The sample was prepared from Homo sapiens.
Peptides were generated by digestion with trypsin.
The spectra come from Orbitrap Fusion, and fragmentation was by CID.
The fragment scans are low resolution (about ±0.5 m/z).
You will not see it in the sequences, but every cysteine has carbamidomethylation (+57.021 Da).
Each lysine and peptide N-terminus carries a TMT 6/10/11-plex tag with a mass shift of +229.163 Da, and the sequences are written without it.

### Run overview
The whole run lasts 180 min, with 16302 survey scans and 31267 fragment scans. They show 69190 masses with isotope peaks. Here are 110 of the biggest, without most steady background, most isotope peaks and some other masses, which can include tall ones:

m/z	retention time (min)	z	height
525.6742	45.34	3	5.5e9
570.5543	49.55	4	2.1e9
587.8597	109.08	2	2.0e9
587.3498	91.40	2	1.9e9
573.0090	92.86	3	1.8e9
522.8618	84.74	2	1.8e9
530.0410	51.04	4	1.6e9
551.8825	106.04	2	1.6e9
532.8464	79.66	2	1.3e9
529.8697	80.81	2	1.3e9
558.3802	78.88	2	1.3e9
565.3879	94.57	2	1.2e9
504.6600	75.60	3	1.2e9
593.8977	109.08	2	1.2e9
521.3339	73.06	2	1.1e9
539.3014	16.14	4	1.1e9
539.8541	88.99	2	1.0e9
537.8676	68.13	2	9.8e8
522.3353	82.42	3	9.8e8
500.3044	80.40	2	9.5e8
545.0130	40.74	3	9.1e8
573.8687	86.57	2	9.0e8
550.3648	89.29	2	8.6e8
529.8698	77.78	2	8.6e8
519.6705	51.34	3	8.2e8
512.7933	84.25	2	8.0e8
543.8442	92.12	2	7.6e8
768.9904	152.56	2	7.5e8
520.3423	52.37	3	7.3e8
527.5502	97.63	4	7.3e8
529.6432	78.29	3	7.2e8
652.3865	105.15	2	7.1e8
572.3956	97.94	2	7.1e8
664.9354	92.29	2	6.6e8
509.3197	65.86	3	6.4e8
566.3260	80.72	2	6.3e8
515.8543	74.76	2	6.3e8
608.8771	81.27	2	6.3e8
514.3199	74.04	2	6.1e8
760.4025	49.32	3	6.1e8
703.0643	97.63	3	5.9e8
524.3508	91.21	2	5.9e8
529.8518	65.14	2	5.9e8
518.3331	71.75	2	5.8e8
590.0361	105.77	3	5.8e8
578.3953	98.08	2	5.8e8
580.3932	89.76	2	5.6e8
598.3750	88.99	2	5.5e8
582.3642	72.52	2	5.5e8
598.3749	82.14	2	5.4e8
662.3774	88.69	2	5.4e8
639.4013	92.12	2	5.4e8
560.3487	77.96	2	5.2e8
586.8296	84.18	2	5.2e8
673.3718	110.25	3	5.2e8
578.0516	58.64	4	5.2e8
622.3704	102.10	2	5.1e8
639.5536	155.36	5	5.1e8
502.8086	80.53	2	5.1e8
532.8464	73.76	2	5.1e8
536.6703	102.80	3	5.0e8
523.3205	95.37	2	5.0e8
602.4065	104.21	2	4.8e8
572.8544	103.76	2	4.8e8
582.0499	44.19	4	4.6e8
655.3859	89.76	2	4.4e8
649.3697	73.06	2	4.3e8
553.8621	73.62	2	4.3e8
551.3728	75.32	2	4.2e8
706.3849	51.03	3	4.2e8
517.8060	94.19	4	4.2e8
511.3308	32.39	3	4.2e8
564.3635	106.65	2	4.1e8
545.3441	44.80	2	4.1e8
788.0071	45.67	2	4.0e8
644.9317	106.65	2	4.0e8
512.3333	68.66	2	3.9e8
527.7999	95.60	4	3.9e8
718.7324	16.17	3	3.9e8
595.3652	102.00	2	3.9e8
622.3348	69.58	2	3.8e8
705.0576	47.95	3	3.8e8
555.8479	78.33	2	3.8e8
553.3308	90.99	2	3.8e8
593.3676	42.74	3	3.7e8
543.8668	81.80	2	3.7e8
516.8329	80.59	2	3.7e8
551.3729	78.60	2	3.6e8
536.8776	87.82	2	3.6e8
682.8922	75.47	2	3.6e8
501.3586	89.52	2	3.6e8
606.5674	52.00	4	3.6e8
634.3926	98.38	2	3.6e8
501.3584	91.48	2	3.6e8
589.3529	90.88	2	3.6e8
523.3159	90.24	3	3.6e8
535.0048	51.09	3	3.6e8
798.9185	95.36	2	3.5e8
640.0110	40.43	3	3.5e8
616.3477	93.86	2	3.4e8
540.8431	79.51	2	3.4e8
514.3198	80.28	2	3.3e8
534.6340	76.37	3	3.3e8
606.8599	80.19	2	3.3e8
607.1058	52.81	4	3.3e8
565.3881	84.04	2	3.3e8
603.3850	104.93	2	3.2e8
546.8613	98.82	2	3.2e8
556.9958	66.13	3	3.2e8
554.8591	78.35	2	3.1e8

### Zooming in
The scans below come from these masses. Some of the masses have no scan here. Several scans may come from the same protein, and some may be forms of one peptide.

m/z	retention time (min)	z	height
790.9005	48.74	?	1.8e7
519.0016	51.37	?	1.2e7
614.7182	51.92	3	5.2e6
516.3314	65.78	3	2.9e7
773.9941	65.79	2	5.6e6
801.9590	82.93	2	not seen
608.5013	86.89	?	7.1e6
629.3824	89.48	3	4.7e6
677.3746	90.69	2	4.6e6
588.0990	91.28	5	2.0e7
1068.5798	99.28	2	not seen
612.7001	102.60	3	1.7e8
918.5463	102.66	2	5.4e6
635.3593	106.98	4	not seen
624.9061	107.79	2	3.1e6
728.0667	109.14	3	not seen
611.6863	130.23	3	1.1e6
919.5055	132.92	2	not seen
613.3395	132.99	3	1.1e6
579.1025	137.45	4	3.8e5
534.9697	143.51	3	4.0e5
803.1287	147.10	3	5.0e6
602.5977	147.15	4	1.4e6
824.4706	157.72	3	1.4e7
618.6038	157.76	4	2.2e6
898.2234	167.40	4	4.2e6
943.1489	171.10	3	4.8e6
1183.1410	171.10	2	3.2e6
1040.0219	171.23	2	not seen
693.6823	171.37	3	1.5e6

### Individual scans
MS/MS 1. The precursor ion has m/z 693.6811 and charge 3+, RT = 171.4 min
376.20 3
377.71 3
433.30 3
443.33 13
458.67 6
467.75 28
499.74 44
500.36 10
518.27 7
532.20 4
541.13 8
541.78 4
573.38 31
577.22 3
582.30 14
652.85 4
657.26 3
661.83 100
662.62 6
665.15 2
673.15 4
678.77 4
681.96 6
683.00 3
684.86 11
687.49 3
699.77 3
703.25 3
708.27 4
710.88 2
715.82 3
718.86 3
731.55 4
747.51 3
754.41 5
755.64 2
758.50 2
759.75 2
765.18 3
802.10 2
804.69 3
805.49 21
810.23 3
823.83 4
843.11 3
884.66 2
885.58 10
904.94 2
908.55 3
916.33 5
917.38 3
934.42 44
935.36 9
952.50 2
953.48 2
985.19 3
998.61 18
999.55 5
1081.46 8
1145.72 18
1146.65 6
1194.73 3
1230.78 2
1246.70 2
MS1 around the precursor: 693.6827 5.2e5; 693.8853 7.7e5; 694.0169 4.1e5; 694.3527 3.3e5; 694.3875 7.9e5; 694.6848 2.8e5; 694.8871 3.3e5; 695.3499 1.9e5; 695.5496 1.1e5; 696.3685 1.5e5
ID: WPQIMIFPEGTCTNR, probability 0.90
Source protein: Lysophosphatidylcholine acyltransferase 1 (LPCAT1, Q8NF37)
Assignments: b5++ = 443.33, y8++ = 467.75, b6++ = 499.74, y9++ = 541.13, b7++ = 573.38, y6 = 708.27, b4 = 754.41, b5 = 885.58, y8 = 934.42, y8 iso1 = 935.36, b6 = 998.61, b6 iso1 = 999.55, y9 = 1081.46, b7 = 1145.72, b7 iso1 = 1146.65, y10 = 1194.73

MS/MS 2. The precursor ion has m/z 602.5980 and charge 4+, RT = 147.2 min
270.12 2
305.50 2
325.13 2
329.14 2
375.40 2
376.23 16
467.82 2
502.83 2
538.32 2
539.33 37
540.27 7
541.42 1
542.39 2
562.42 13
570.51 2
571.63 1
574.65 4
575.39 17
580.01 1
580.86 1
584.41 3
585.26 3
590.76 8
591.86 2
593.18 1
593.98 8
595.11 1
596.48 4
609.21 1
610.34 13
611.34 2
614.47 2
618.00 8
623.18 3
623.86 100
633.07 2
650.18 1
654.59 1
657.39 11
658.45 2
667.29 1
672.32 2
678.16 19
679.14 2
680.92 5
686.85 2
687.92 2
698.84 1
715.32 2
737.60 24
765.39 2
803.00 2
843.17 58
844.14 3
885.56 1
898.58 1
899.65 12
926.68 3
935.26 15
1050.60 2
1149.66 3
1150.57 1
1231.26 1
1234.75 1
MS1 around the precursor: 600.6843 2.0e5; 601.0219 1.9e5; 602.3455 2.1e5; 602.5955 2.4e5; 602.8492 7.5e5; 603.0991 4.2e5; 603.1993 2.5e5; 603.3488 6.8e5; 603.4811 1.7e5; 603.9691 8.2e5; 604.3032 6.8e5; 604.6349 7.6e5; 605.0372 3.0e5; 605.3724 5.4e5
ID: TSLSFLNRPDLPNLAYK, probability 0.99
Source protein: Palmitoyl-protein thioesterase ABHD10, mitochondrial (ABHD10, Q9NUJ1)
Assignments: y2++ = 270.12, y1 = 376.23, y2 = 539.33, y2 iso1 = 540.27, y3 = 610.34, y3 iso1 = 611.34, b9++ = 623.18, b10++ = 680.92, b11++ = 737.60, b13++ = 843.17, b14++ = 899.65, b15++ = 935.26

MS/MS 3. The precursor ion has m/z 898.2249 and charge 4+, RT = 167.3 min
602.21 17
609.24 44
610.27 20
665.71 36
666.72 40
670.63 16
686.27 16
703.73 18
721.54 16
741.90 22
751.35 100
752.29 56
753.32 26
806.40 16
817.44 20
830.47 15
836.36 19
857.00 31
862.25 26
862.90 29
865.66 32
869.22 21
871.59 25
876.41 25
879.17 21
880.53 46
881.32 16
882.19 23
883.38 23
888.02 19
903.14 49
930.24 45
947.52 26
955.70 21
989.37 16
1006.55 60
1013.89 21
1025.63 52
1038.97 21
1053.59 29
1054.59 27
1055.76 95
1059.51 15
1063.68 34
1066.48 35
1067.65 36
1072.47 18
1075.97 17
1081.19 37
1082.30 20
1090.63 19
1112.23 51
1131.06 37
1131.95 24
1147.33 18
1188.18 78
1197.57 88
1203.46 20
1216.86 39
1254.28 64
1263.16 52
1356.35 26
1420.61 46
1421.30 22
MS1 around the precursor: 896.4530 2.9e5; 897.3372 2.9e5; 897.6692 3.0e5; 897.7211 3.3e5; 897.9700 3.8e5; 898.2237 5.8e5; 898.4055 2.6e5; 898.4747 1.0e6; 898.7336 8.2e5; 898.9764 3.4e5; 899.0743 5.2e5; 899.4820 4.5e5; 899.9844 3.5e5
ID: LQSQMSGQQLVEQ(deam)SHVVLSTLWEPHITQR, probability 0.50; alternatively LQSQMSGQQLVEQSHVVLSTLWEPHITQR via the M+1 peak, probability 0.30
Either deamidation, or the instrument picked a heavier isotope.
Source protein: Bifunctional coenzyme A synthase (COASY, Q13057), if the peptide is right
Assignments (best match): b4 = 686.27, y6 = 751.35, y6 iso1 = 752.29, b5 = 817.44, y7 = 880.53, b14++ = 888.02, b15-H2O++ = 947.52, b17++ = 1055.76, y8 = 1066.48, y18++ = 1081.19, b18++ = 1112.23, y19++ = 1131.06, b21++ = 1263.16, b23++ = 1420.61

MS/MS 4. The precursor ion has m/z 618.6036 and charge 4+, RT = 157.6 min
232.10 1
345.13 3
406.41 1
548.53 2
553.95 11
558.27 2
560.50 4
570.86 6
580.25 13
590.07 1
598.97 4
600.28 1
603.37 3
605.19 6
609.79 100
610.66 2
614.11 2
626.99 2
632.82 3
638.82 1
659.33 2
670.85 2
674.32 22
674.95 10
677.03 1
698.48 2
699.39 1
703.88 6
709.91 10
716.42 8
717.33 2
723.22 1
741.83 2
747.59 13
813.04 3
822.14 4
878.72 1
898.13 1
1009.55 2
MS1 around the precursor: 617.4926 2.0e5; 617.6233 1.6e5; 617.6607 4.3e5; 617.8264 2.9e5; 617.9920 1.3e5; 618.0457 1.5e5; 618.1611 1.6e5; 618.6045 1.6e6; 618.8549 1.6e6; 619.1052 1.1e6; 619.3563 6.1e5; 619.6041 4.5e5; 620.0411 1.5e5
ID: LLIQVGHEPMPPTLGTNVLGR, probability 0.99
Source protein: Mitochondrial carrier homolog 1 (MTCH1, Q9NZJ7)
Assignments: y3 = 345.13, y11-H2O++ = 553.95, b8++ = 560.50, precursor-H2O++++ = 614.11, b10++ = 674.32, y7-H2O = 698.48, y7 = 716.42, y7 iso1 = 717.33, b13-H2O++ = 813.04, b13++ = 822.14, y10-H2O = 1009.55

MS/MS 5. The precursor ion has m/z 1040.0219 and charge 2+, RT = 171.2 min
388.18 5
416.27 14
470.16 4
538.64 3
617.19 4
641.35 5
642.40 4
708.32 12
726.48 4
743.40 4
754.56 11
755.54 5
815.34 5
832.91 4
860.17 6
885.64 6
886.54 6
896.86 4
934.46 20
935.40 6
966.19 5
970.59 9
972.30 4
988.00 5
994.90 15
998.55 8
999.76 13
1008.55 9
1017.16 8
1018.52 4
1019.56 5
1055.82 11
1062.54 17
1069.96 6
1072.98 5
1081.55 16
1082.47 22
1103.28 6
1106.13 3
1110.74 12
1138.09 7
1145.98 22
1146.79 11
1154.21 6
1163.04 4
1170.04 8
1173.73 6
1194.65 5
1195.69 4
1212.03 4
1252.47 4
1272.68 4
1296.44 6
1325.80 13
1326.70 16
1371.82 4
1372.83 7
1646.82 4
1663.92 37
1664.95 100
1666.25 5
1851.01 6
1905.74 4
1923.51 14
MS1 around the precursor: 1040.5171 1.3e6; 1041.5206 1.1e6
The same neutral mass as scan 1, in a different charge state and at about the same time. Recurring here: scan 1's b4, b5, b6, b7, y6, y8, y9 and y10.
ID: WPQIMIFPEGTCTNR, probability 0.99
Source protein: Lysophosphatidylcholine acyltransferase 1 (LPCAT1, Q8NF37)
Assignments: a1 = 388.18, b1 = 416.27, b3 = 641.35, y6 = 708.32, a4 = 726.48, b4 = 754.56, b4 iso1 = 755.54, b5 = 885.64, y8 = 934.46, y8 iso1 = 935.40, a6 = 970.59, b6 = 998.55, y9 = 1081.55, b7 = 1145.98, b7 iso1 = 1146.79, y10 = 1194.65, y10 iso1 = 1195.69, y11 = 1325.80, b9 = 1371.82, y14-NH3 = 1646.82, y14 = 1663.92

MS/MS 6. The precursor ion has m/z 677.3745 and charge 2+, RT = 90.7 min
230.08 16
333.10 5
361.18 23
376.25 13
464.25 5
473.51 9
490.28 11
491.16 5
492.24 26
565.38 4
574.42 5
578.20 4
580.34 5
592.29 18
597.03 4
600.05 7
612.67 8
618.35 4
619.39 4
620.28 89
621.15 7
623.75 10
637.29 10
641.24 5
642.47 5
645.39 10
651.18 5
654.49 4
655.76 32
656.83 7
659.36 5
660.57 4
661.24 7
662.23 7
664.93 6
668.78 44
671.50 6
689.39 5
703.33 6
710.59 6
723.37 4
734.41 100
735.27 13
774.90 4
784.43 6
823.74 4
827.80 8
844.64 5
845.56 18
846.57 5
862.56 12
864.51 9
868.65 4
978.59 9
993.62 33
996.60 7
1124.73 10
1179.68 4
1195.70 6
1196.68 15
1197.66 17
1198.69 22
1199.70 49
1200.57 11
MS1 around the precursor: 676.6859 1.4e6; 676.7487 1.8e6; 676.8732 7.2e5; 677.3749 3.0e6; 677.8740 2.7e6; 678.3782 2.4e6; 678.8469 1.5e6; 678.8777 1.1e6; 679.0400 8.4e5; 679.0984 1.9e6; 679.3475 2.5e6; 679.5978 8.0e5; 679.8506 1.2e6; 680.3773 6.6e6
ID: MMQPFNK, probability 0.99
Source protein: DBIRD complex subunit ZNF326 (ZNF326, Q5BKZ1)
Assignments: a1 = 333.10, b1 = 361.18, y1 = 376.25, a2 = 464.25, y2 = 490.28, b2 = 492.24, a3 = 592.29, y3-H2O = 619.39, b3 = 620.28, b3 iso1 = 621.15, y3 = 637.29, precursor-H2O++ = 668.78, a4 = 689.39, y4 = 734.41, y4 iso1 = 735.27, y5 = 862.56, b5 = 864.51, b6 = 978.59, y6 = 993.62

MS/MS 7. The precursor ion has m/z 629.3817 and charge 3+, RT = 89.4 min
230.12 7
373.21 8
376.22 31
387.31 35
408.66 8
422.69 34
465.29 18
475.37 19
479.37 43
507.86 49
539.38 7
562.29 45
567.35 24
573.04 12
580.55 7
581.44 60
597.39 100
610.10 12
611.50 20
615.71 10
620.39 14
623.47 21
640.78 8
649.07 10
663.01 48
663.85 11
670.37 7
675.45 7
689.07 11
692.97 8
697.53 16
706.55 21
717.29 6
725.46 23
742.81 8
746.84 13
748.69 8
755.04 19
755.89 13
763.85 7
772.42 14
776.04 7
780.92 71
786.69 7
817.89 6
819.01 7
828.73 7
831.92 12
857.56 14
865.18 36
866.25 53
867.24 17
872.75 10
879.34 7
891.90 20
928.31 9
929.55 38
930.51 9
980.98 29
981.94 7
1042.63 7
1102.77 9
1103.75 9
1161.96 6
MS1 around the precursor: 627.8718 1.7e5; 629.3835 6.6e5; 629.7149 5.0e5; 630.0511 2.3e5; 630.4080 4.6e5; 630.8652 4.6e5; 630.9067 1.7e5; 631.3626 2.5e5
ID: KGEAIGFYSVK, probability 0.99
Source protein: Soluble lamin-associated protein of 75 kDa (FAM169A, Q9Y6X4)
Assignments: y1 = 376.22, b3++ = 387.31, b4++ = 422.69, y6++ = 465.29, y2 = 475.37, b5++ = 479.37, b6++ = 507.86, y3 = 562.29, b7++ = 581.44, precursor-H2O+++ = 623.47, b8++ = 663.01, b9-H2O++ = 697.53, b9++ = 706.55, y4 = 725.46, y6 = 929.55, y6 iso1 = 930.51, y7 = 1042.63

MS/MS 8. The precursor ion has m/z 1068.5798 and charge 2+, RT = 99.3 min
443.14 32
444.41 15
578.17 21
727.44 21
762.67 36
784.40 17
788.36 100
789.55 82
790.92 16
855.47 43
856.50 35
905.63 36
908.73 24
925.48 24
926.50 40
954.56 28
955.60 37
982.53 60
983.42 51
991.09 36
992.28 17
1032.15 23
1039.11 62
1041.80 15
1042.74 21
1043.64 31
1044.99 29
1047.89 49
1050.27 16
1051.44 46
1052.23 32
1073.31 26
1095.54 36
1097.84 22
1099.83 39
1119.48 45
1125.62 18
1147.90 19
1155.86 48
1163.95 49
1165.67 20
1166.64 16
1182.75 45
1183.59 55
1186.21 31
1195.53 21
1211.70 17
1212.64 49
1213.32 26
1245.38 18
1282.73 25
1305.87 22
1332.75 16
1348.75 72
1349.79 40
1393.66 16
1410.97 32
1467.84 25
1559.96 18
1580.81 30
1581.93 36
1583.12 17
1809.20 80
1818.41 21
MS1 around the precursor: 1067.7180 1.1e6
ID: VNINGGAVSLGHPIGMSGAR, probability 0.99
Source protein: Acetyl-CoA acetyltransferase, mitochondrial (ACAT1, P24752)
Assignments: b2 = 443.14, y6 = 578.17, b5 = 727.44, b6 = 784.40, y8 = 788.36, y17++ = 790.92, b7 = 855.47, y9 = 925.48, b8 = 954.56, y10 = 982.53, y11 = 1095.54, y12 = 1182.75, b11 = 1211.70, b12 = 1348.75, b12 iso1 = 1349.79, y17 = 1580.81, y17 iso1 = 1581.93

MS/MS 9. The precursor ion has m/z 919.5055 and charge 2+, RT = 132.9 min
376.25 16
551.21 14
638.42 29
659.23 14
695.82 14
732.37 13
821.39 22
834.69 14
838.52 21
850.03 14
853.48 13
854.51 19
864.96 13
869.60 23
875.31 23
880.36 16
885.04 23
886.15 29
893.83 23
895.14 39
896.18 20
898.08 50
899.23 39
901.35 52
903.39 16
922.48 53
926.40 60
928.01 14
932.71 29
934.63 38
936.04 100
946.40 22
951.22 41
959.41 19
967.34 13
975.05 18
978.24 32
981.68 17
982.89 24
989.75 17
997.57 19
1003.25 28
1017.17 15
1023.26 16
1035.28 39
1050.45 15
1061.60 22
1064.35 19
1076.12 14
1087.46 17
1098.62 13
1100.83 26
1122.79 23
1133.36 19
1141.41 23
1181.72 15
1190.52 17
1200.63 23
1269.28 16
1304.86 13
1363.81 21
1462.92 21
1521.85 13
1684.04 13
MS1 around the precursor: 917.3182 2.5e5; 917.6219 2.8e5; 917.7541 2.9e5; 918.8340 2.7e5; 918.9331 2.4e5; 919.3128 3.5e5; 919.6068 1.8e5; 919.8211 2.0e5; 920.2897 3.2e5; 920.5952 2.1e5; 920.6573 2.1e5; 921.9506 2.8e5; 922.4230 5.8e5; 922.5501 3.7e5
ID: SSFSQSFSLYVK, probability 0.90
Source protein: Isoform ATE1-2 of Arginyl-tRNA--protein transferase 1 (ATE1, O95260-2)
Assignments: y1 or a2 = 376.25, b3 = 551.21, y3 or b4 = 638.42, y5 = 838.52, b6 = 853.48, b8 = 1087.46, b9 or y8 = 1200.63, b10 = 1363.81, b11 = 1462.92, y11 = 1521.85

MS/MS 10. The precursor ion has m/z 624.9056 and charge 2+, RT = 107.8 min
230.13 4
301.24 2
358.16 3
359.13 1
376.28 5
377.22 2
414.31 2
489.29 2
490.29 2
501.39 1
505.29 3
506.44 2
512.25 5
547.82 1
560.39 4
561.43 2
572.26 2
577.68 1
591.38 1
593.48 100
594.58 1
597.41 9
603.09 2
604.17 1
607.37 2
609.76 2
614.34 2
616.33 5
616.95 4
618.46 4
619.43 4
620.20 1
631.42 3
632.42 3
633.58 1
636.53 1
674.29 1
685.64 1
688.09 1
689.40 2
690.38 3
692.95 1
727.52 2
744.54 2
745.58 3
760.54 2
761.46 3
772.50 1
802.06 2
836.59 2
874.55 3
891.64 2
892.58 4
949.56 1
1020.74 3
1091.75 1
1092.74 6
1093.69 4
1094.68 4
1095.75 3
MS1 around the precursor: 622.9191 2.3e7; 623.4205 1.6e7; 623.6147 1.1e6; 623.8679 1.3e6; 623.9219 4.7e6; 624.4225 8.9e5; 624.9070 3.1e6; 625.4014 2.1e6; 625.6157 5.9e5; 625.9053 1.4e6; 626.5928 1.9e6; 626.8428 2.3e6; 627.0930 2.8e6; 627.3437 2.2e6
ID: QFIAAIK, probability 0.90
Source protein: Rho GTPase-activating protein 27 (ARHGAP27, Q6ZUM4)
Assignments: y1 = 376.28, y1 iso1 = 377.22, y2 = 489.29, b2 = 505.29, y3 = 560.39, y4-NH3 = 614.34, b3 = 618.46, y4 = 631.42, b4 = 689.40, y6-NH3 = 874.55

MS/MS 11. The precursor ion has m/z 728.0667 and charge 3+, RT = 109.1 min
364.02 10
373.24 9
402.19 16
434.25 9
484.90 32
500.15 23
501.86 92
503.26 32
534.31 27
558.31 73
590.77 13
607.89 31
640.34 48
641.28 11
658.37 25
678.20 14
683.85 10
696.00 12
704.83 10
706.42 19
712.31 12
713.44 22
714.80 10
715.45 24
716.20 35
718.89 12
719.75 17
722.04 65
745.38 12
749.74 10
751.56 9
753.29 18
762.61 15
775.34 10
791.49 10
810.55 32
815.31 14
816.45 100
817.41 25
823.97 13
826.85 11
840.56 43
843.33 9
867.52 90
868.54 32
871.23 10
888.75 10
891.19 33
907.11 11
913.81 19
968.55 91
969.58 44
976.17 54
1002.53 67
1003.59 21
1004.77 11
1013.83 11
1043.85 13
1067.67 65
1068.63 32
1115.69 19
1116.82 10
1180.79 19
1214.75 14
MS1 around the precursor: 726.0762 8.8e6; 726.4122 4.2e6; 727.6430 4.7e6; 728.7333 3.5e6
ID: AAQSTGAWIVTGGLHTGIGR, probability 0.99
Source protein: Transient receptor potential cation channel subfamily M member 4 (TRPM4, Q8TD43)
Assignments: y4 = 402.19, y9++ = 434.25, y10++ = 484.90, y5 = 503.26, y11++ = 534.31, y12++ = 590.77, b10++ = 607.89, y6 = 640.34, y6 iso1 = 641.28, b11++ = 658.37, y13++ = 683.85, b13-H2O++ = 706.42, b13++ = 715.45, y14++ = 719.75, precursor-H2O+++ = 722.04, b6 = 745.38, y8 = 810.55, b7 = 816.45, b7 iso1 = 817.41, b15++ = 840.56, y9 = 867.52, y9 iso1 = 868.54, b16++ = 891.19, y10 = 968.55, y10 iso1 = 969.58, b18++ = 976.17, b8 = 1002.53, b8 iso1 = 1003.59, y11 = 1067.67, y11 iso1 = 1068.63, b9 = 1115.69, b9 iso1 = 1116.82, y12 = 1180.79, b10 = 1214.75

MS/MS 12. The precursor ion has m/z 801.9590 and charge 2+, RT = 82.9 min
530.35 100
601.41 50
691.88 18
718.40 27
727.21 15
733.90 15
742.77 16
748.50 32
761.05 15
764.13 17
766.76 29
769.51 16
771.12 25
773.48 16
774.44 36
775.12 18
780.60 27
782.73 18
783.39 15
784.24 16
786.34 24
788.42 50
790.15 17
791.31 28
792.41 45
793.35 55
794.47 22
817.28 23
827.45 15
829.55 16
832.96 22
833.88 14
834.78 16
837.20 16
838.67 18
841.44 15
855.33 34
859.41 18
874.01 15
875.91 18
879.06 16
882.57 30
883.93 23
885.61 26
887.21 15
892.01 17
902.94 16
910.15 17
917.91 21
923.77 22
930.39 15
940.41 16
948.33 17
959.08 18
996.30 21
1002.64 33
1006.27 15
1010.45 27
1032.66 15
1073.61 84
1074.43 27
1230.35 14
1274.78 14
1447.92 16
ID: VAGNFHFAPGK, probability 0.99
Source protein: Endoplasmic reticulum-Golgi intermediate compartment protein 3 (ERGIC3, Q9Y282)
Assignments: y3 = 530.35, y4 = 601.41, b5 = 718.40, y5 = 748.50, precursor-H2O++ = 793.35, a6 = 827.45, y6 = 885.61, b7 = 1002.64, y7 = 1032.66, b8 = 1073.61, b8 iso1 = 1074.43, y10 = 1274.78

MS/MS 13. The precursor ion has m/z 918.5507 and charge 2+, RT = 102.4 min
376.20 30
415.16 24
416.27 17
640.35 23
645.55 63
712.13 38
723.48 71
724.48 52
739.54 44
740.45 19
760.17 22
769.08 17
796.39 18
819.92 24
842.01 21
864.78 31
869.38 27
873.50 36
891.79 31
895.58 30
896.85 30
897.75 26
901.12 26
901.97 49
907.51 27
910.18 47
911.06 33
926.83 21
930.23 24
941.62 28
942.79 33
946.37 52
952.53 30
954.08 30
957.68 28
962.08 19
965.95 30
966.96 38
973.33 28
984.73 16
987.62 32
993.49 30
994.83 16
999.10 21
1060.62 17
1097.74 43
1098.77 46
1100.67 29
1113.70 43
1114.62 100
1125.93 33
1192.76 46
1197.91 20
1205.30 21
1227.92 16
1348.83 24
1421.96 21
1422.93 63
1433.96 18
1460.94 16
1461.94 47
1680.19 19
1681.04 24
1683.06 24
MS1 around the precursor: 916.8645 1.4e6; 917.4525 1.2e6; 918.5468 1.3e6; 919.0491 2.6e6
ID: ANPQVGVAFPHIK, probability 0.99
Source protein: X-ray repair cross-complementing protein 5 (XRCC5, P13010)
Assignments: y1 = 376.20, b4 = 640.35, y4 = 723.48, b5 = 739.54, b5 iso1 = 740.45, b6 = 796.39, b7 = 895.58, y6 = 941.62, y8 = 1097.74, b9 = 1113.70, b10-H2O = 1192.76, y11 = 1421.96, b12 = 1460.94

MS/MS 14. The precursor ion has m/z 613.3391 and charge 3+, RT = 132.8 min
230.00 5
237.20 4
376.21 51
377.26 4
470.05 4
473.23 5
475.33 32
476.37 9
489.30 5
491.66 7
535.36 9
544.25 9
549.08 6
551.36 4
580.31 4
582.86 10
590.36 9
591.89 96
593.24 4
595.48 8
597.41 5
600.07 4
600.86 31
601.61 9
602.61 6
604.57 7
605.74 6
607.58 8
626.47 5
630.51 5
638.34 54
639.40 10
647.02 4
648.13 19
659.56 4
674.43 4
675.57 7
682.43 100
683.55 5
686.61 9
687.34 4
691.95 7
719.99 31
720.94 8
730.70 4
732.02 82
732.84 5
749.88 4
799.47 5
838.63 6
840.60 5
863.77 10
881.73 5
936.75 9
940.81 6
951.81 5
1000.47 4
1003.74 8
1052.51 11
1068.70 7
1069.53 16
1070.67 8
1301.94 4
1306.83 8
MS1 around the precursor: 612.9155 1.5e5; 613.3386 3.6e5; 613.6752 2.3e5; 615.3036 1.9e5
ID: SSFSQSFSLYVK, probability 0.90
Source protein: Isoform ATE1-2 of Arginyl-tRNA--protein transferase 1 (ATE1, O95260-2)
Assignments: y1 or a2 = 376.21, y2 = 475.33, y2 iso1 = 476.37, b8-H2O++ = 535.36, b8++ = 544.25, b3 = 551.36, b9-H2O++ or y8-H2O++ = 591.89, y8++ or b9++ = 600.86, precursor-H2O+++ = 607.58, y3 or b4 = 638.34, b10++ = 682.43, b11++ = 732.02, y5 = 838.63, b7 = 1000.47, b8-H2O = 1069.53, b8-H2O iso1 = 1070.67

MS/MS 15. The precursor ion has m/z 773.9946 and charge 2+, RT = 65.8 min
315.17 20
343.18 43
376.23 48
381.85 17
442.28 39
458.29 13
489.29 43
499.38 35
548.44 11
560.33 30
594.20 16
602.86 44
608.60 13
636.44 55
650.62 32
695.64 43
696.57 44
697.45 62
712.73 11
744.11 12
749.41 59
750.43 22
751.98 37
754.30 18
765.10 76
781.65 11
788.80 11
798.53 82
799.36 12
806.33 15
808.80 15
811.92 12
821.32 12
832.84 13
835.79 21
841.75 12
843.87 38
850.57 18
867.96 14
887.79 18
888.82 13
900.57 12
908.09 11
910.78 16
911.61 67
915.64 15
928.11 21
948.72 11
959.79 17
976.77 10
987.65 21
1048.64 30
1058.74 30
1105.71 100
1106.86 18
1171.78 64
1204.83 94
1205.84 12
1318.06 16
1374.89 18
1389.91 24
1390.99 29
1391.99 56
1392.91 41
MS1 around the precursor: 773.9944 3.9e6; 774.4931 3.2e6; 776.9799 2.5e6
ID: IVGHLTHALK, probability 0.99
Source protein: Acetyl-CoA acetyltransferase, mitochondrial (ACAT1, P24752)
Assignments: a1 = 315.17, b1 = 343.18, y1 = 376.23, b2 = 442.28, y2 = 489.29, b3 = 499.38, y3 = 560.33, y9++ = 602.86, b4 = 636.44, y4 = 697.45, b5 = 749.41, b5 iso1 = 750.43, precursor-H2O++ = 765.10, y5 = 798.53, y5 iso1 = 799.36, b6 = 850.57, y6 = 911.61, b7 = 987.65, y7 = 1048.64, b8 = 1058.74, y8 = 1105.71, y8 iso1 = 1106.86, b9 = 1171.78, y9 = 1204.83, y9 iso1 = 1205.84

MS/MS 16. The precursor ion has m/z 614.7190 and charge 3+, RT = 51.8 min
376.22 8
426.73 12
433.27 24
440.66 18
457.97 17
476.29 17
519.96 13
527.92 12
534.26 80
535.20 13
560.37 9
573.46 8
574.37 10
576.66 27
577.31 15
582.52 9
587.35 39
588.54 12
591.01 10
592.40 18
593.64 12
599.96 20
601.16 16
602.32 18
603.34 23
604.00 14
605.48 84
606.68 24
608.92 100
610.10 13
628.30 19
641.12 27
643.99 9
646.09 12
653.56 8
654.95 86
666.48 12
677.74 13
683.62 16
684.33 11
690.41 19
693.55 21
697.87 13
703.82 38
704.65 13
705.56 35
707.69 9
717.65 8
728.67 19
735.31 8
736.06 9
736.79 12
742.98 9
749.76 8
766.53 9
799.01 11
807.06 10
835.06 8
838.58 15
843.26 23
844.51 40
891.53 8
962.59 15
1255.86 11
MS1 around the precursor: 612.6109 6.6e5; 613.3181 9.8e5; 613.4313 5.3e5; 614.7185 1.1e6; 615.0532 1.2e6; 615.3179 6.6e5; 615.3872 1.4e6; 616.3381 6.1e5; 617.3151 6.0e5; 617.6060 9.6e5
ID: KPPVASNGVTGK, probability 0.99
Source protein: Actin filament-associated protein 1 (AFAP1, Q8N556)
Assignments: y1 = 376.22, y2 = 433.27, b5++ = 476.29, b6++ = 519.96, y3 = 534.26, y3 iso1 = 535.20, b1 = 587.35, b1 iso1 = 588.54, b8++ = 605.48, precursor-H2O+++ = 608.92, y11++ = 628.30, b9++ = 654.95, b2-H2O = 666.48, b2 = 684.33, y5 = 690.41, b10++ = 705.56, y7 = 891.53, y8 = 962.59, y11 = 1255.86

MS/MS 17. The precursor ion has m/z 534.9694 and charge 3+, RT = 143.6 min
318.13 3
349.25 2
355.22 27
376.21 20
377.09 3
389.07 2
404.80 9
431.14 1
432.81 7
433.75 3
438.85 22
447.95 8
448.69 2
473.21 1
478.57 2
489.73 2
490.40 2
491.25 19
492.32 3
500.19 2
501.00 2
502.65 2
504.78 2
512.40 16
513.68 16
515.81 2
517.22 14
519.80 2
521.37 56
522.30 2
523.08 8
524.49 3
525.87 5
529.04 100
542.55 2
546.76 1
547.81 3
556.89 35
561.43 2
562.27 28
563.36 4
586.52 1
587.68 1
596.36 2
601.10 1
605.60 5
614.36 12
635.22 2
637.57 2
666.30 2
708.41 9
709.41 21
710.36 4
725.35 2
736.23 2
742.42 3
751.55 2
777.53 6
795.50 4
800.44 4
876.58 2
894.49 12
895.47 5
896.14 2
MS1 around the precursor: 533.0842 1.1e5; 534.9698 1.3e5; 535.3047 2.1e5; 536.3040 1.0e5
ID: FLFASVM(ox)ADK, probability 0.99
Source protein: Sortilin (SORT1, Q99523)
Assignments: y1 = 376.21, y5++ = 404.80, b6-H2O++ = 438.85, b6++ = 447.95, y2 = 491.25, y2 iso1 = 492.32, b7-H2O++ = 512.40, b7++ = 521.37, precursor-H2O+++ = 529.04, b8-H2O++ = 547.81, b8++ = 556.89, y3 = 562.27, y3 iso1 = 563.36, b4 = 708.41, y4 = 709.41, y4 iso1 = 710.36, b5 = 795.50, b6 = 894.49

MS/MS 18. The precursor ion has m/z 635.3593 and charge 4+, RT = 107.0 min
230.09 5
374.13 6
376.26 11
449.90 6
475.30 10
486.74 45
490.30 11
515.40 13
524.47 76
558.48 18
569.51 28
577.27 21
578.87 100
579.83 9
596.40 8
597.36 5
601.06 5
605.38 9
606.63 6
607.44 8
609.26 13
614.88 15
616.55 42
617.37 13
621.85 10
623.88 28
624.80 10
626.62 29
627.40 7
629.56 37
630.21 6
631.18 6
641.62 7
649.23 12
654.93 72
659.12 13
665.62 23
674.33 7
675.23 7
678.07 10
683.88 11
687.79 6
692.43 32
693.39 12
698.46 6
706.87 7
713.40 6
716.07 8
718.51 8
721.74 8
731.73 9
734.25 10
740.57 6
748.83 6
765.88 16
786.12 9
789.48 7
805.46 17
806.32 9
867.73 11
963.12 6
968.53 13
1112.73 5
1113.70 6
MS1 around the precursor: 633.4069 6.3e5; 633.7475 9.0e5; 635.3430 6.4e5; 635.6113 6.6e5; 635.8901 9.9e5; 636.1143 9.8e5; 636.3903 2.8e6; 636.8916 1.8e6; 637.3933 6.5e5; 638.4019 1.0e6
ID: MPPRVPTAIHQLYLDSNK, probability 0.90
Source protein: Prolargin (PRELP, P51888)
Assignments: y1 = 376.26, b11+++ = 486.74, y2 = 490.30, b12+++ = 524.47, y3 = 577.27, b13+++ = 578.87, y8++ = 605.38, b14+++ = 616.55, b15+++ = 654.93, b10++ = 665.62, b16+++ = 683.88, y4 = 692.43, y11++ = 765.88, b12++ = 786.12, y5 = 805.46, y5 iso1 = 806.32, b13++ = 867.73, y6 = 968.53

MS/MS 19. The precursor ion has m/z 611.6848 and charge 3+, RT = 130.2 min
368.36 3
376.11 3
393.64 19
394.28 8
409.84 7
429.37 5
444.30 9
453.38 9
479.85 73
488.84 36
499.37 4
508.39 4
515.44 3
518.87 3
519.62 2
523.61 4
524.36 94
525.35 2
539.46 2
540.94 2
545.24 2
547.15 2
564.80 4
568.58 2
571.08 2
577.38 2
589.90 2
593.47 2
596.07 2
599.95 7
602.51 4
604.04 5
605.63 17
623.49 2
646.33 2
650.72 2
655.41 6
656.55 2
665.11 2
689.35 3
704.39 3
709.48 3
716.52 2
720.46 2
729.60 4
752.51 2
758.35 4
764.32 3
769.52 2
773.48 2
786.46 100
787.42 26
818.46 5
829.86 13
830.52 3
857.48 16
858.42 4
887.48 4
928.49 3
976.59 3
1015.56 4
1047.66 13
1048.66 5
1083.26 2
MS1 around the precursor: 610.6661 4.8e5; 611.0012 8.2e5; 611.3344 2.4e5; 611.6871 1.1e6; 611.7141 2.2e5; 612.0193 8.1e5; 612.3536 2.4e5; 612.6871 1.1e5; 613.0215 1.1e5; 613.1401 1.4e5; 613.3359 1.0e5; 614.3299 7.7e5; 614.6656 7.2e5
ID: LAQLYSAAPSNSLIR, probability 0.99
Source protein: Transient receptor potential cation channel subfamily M member 4 (TRPM4, Q8TD43)
Assignments: y7++ = 393.64, y8++ = 429.37, b6++ = 453.38, b7-H2O++ = 479.85, b7++ = 488.84, y10++ = 508.39, b8++ or b3-H2O = 524.36, y11++ = 589.90, y5 = 602.51, precursor-H2O+++ = 605.63, b4 = 655.41, b4 iso1 = 656.55, y6 = 689.35, y7 = 786.46, y7 iso1 = 787.42, b5 = 818.46, b14++ = 829.86, y8 = 857.48, y8 iso1 = 858.42, b6-H2O = 887.48, y9 = 928.49, b7 = 976.59, y10 = 1015.56, b8 = 1047.66, b8 iso1 = 1048.66

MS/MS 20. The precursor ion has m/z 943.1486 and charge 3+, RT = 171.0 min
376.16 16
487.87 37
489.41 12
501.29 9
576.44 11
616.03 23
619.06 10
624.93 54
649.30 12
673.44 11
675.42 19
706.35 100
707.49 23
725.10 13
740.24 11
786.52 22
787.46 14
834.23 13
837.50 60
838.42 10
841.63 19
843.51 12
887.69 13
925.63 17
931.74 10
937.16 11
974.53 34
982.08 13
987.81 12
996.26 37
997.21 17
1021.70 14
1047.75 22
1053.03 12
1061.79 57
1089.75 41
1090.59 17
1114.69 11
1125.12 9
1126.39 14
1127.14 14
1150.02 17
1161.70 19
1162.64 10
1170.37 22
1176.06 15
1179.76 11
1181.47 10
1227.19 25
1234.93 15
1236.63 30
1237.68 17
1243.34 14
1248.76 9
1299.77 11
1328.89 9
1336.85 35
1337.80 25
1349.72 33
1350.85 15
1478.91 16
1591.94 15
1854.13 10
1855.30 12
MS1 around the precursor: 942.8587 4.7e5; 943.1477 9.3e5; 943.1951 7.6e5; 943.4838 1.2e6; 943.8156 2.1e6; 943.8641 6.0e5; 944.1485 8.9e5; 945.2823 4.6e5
ID: LQTTLTCNSMVLFDHMGCLK, probability 0.99
Source protein: DNA topoisomerase 2-beta (TOP2B, Q02880)
Assignments: y1 = 376.16, y6++ = 487.87, y2 = 489.41, y8++ = 619.06, b9++ = 624.93, y3 = 649.30, b4 = 673.44, y9++ or y15-H2O+++ = 675.42, y4 = 706.35, y4 iso1 = 707.49, y10++ = 725.10, b11++ = 740.24, b5 = 786.52, b5 iso1 = 787.46, y12++ = 834.23, y5 = 837.50, y5 iso1 = 838.42, b6 = 887.69, precursor-H2O+++ = 937.16, y6 = 974.53, b15++ = 996.26, y15++ = 1021.70, b16++ = 1061.79, y7 or b17++ = 1089.75, b18++ or y18-H2O++ = 1170.37, y8 = 1236.63, y8 iso1 = 1237.68, y19++ = 1243.34, b9 = 1248.76, y9 = 1349.72, y9 iso1 = 1350.85, b11 = 1478.91, b12 = 1591.94

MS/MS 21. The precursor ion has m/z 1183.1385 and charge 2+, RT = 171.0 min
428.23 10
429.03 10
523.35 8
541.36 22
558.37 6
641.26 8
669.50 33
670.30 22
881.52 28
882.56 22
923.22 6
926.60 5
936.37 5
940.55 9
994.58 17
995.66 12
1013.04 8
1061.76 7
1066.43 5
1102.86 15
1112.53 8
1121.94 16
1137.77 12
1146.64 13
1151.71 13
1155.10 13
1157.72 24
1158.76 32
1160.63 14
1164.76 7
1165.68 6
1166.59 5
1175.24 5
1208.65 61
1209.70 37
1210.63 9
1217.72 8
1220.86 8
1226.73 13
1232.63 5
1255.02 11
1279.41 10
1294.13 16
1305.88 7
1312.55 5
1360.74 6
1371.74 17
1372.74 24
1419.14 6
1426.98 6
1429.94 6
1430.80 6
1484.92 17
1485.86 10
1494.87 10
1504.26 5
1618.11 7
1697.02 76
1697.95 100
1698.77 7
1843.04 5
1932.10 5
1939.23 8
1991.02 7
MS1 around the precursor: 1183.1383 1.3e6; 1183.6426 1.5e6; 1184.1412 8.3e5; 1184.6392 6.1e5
ID: VVIQPDIYPGNCWAFK, probability 0.99
Source protein: SUN domain-containing protein 1 (SUN1, O94901)
Assignments: b2 = 428.23, y2 = 523.35, b3 = 541.36, b4 = 669.50, b6 = 881.52, y5 = 940.55, b7 = 994.58, b7 iso1 = 995.66, b8 = 1157.72, y8 = 1208.65, y8 iso1 = 1209.70, a9 = 1226.73, y9 = 1371.74, y10 = 1484.92, y10 iso1 = 1485.86, y12 = 1697.02, b14 = 1843.04

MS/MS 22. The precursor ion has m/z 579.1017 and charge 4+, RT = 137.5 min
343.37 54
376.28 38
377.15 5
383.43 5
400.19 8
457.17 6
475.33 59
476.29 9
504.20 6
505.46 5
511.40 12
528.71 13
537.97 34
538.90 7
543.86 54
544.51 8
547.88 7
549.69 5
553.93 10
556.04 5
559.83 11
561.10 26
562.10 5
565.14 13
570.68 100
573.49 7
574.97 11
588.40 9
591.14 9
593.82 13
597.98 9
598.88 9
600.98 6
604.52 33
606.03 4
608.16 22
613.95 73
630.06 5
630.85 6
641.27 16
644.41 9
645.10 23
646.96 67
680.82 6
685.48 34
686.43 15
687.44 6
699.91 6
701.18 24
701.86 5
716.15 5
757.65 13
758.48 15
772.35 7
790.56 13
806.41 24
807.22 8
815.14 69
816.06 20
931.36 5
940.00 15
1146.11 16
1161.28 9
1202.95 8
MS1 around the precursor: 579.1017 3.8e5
ID: RESVLTATSILNNPIVK, probability 0.99
Source protein: DBIRD complex subunit ZNF326 (ZNF326, Q5BKZ1)
Assignments: y4++ = 343.37, y1 = 376.28, y1 iso1 = 377.15, y5++ = 400.19, y2 = 475.33, y2 iso1 = 476.29, b8++ = 544.51, y8++ = 570.68, precursor-H2O++++ = 574.97, y3 = 588.40, y9++ = 613.95, b10++ = 644.41, y4 = 685.48, y4 iso1 = 686.43, y11++ = 699.91, b11++ or b4 = 701.18, b13++ = 815.14

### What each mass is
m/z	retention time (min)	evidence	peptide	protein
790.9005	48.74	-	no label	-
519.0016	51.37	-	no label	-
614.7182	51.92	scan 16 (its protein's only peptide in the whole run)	KPPVASNGVTGK	AFAP1 (rests on one peptide)
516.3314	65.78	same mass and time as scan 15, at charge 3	IVGHLTHALK	ACAT1
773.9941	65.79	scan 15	IVGHLTHALK	ACAT1
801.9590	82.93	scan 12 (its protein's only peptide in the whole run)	VAGNFHFAPGK	ERGIC3 (rests on one peptide)
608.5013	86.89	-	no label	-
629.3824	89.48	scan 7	KGEAIGFYSVK	FAM169A
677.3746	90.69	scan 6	MMQPFNK	ZNF326
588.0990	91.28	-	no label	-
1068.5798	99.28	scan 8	VNINGGAVSLGHPIGMSGAR	ACAT1
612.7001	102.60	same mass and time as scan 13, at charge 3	ANPQVGVAFPHIK	XRCC5
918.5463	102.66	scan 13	ANPQVGVAFPHIK	XRCC5
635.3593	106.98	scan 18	MPPRVPTAIHQLYLDSNK	PRELP
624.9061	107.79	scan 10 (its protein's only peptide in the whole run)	QFIAAIK	ARHGAP27 (rests on one peptide)
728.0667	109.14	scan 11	AAQSTGAWIVTGGLHTGIGR	TRPM4
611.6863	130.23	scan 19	LAQLYSAAPSNSLIR	TRPM4
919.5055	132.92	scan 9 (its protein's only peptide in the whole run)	SSFSQSFSLYVK	ATE1 (rests on one peptide)
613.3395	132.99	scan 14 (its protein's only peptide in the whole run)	SSFSQSFSLYVK	ATE1 (rests on one peptide)
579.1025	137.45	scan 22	RESVLTATSILNNPIVK	ZNF326
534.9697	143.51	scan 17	FLFASVM(ox)ADK	SORT1
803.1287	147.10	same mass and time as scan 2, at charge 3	TSLSFLNRPDLPNLAYK	ABHD10
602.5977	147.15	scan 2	TSLSFLNRPDLPNLAYK	ABHD10
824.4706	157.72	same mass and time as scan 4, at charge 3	LLIQVGHEPMPPTLGTNVLGR	MTCH1
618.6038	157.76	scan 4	LLIQVGHEPMPPTLGTNVLGR	MTCH1
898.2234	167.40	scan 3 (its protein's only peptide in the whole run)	LQSQMSGQQLVEQ(deam)SHVVLSTLWEPHITQR (only a guess)	COASY, if the peptide is right (rests on one peptide)
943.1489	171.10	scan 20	LQTTLTCNSMVLFDHMGCLK	TOP2B
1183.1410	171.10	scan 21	VVIQPDIYPGNCWAFK	SUN1
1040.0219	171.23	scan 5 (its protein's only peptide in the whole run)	WPQIMIFPEGTCTNR	LPCAT1 (rests on one peptide)
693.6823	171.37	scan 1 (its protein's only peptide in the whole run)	WPQIMIFPEGTCTNR	LPCAT1 (rests on one peptide)

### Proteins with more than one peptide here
- Scans 6 and 22: 2 peptides of DBIRD complex subunit ZNF326 (ZNF326, Q5BKZ1). These scans cover residues 241-247 and 443-459 of its 582 residues.
- Scans 8 and 15: 2 peptides of Acetyl-CoA acetyltransferase, mitochondrial (ACAT1, P24752). These scans cover residues 374-403 of its 427 residues.
- Scans 11 and 19: 2 peptides of Transient receptor potential cation channel subfamily M member 4 (TRPM4, Q8TD43). These scans cover residues 145-164 and 460-474 of its 1214 residues.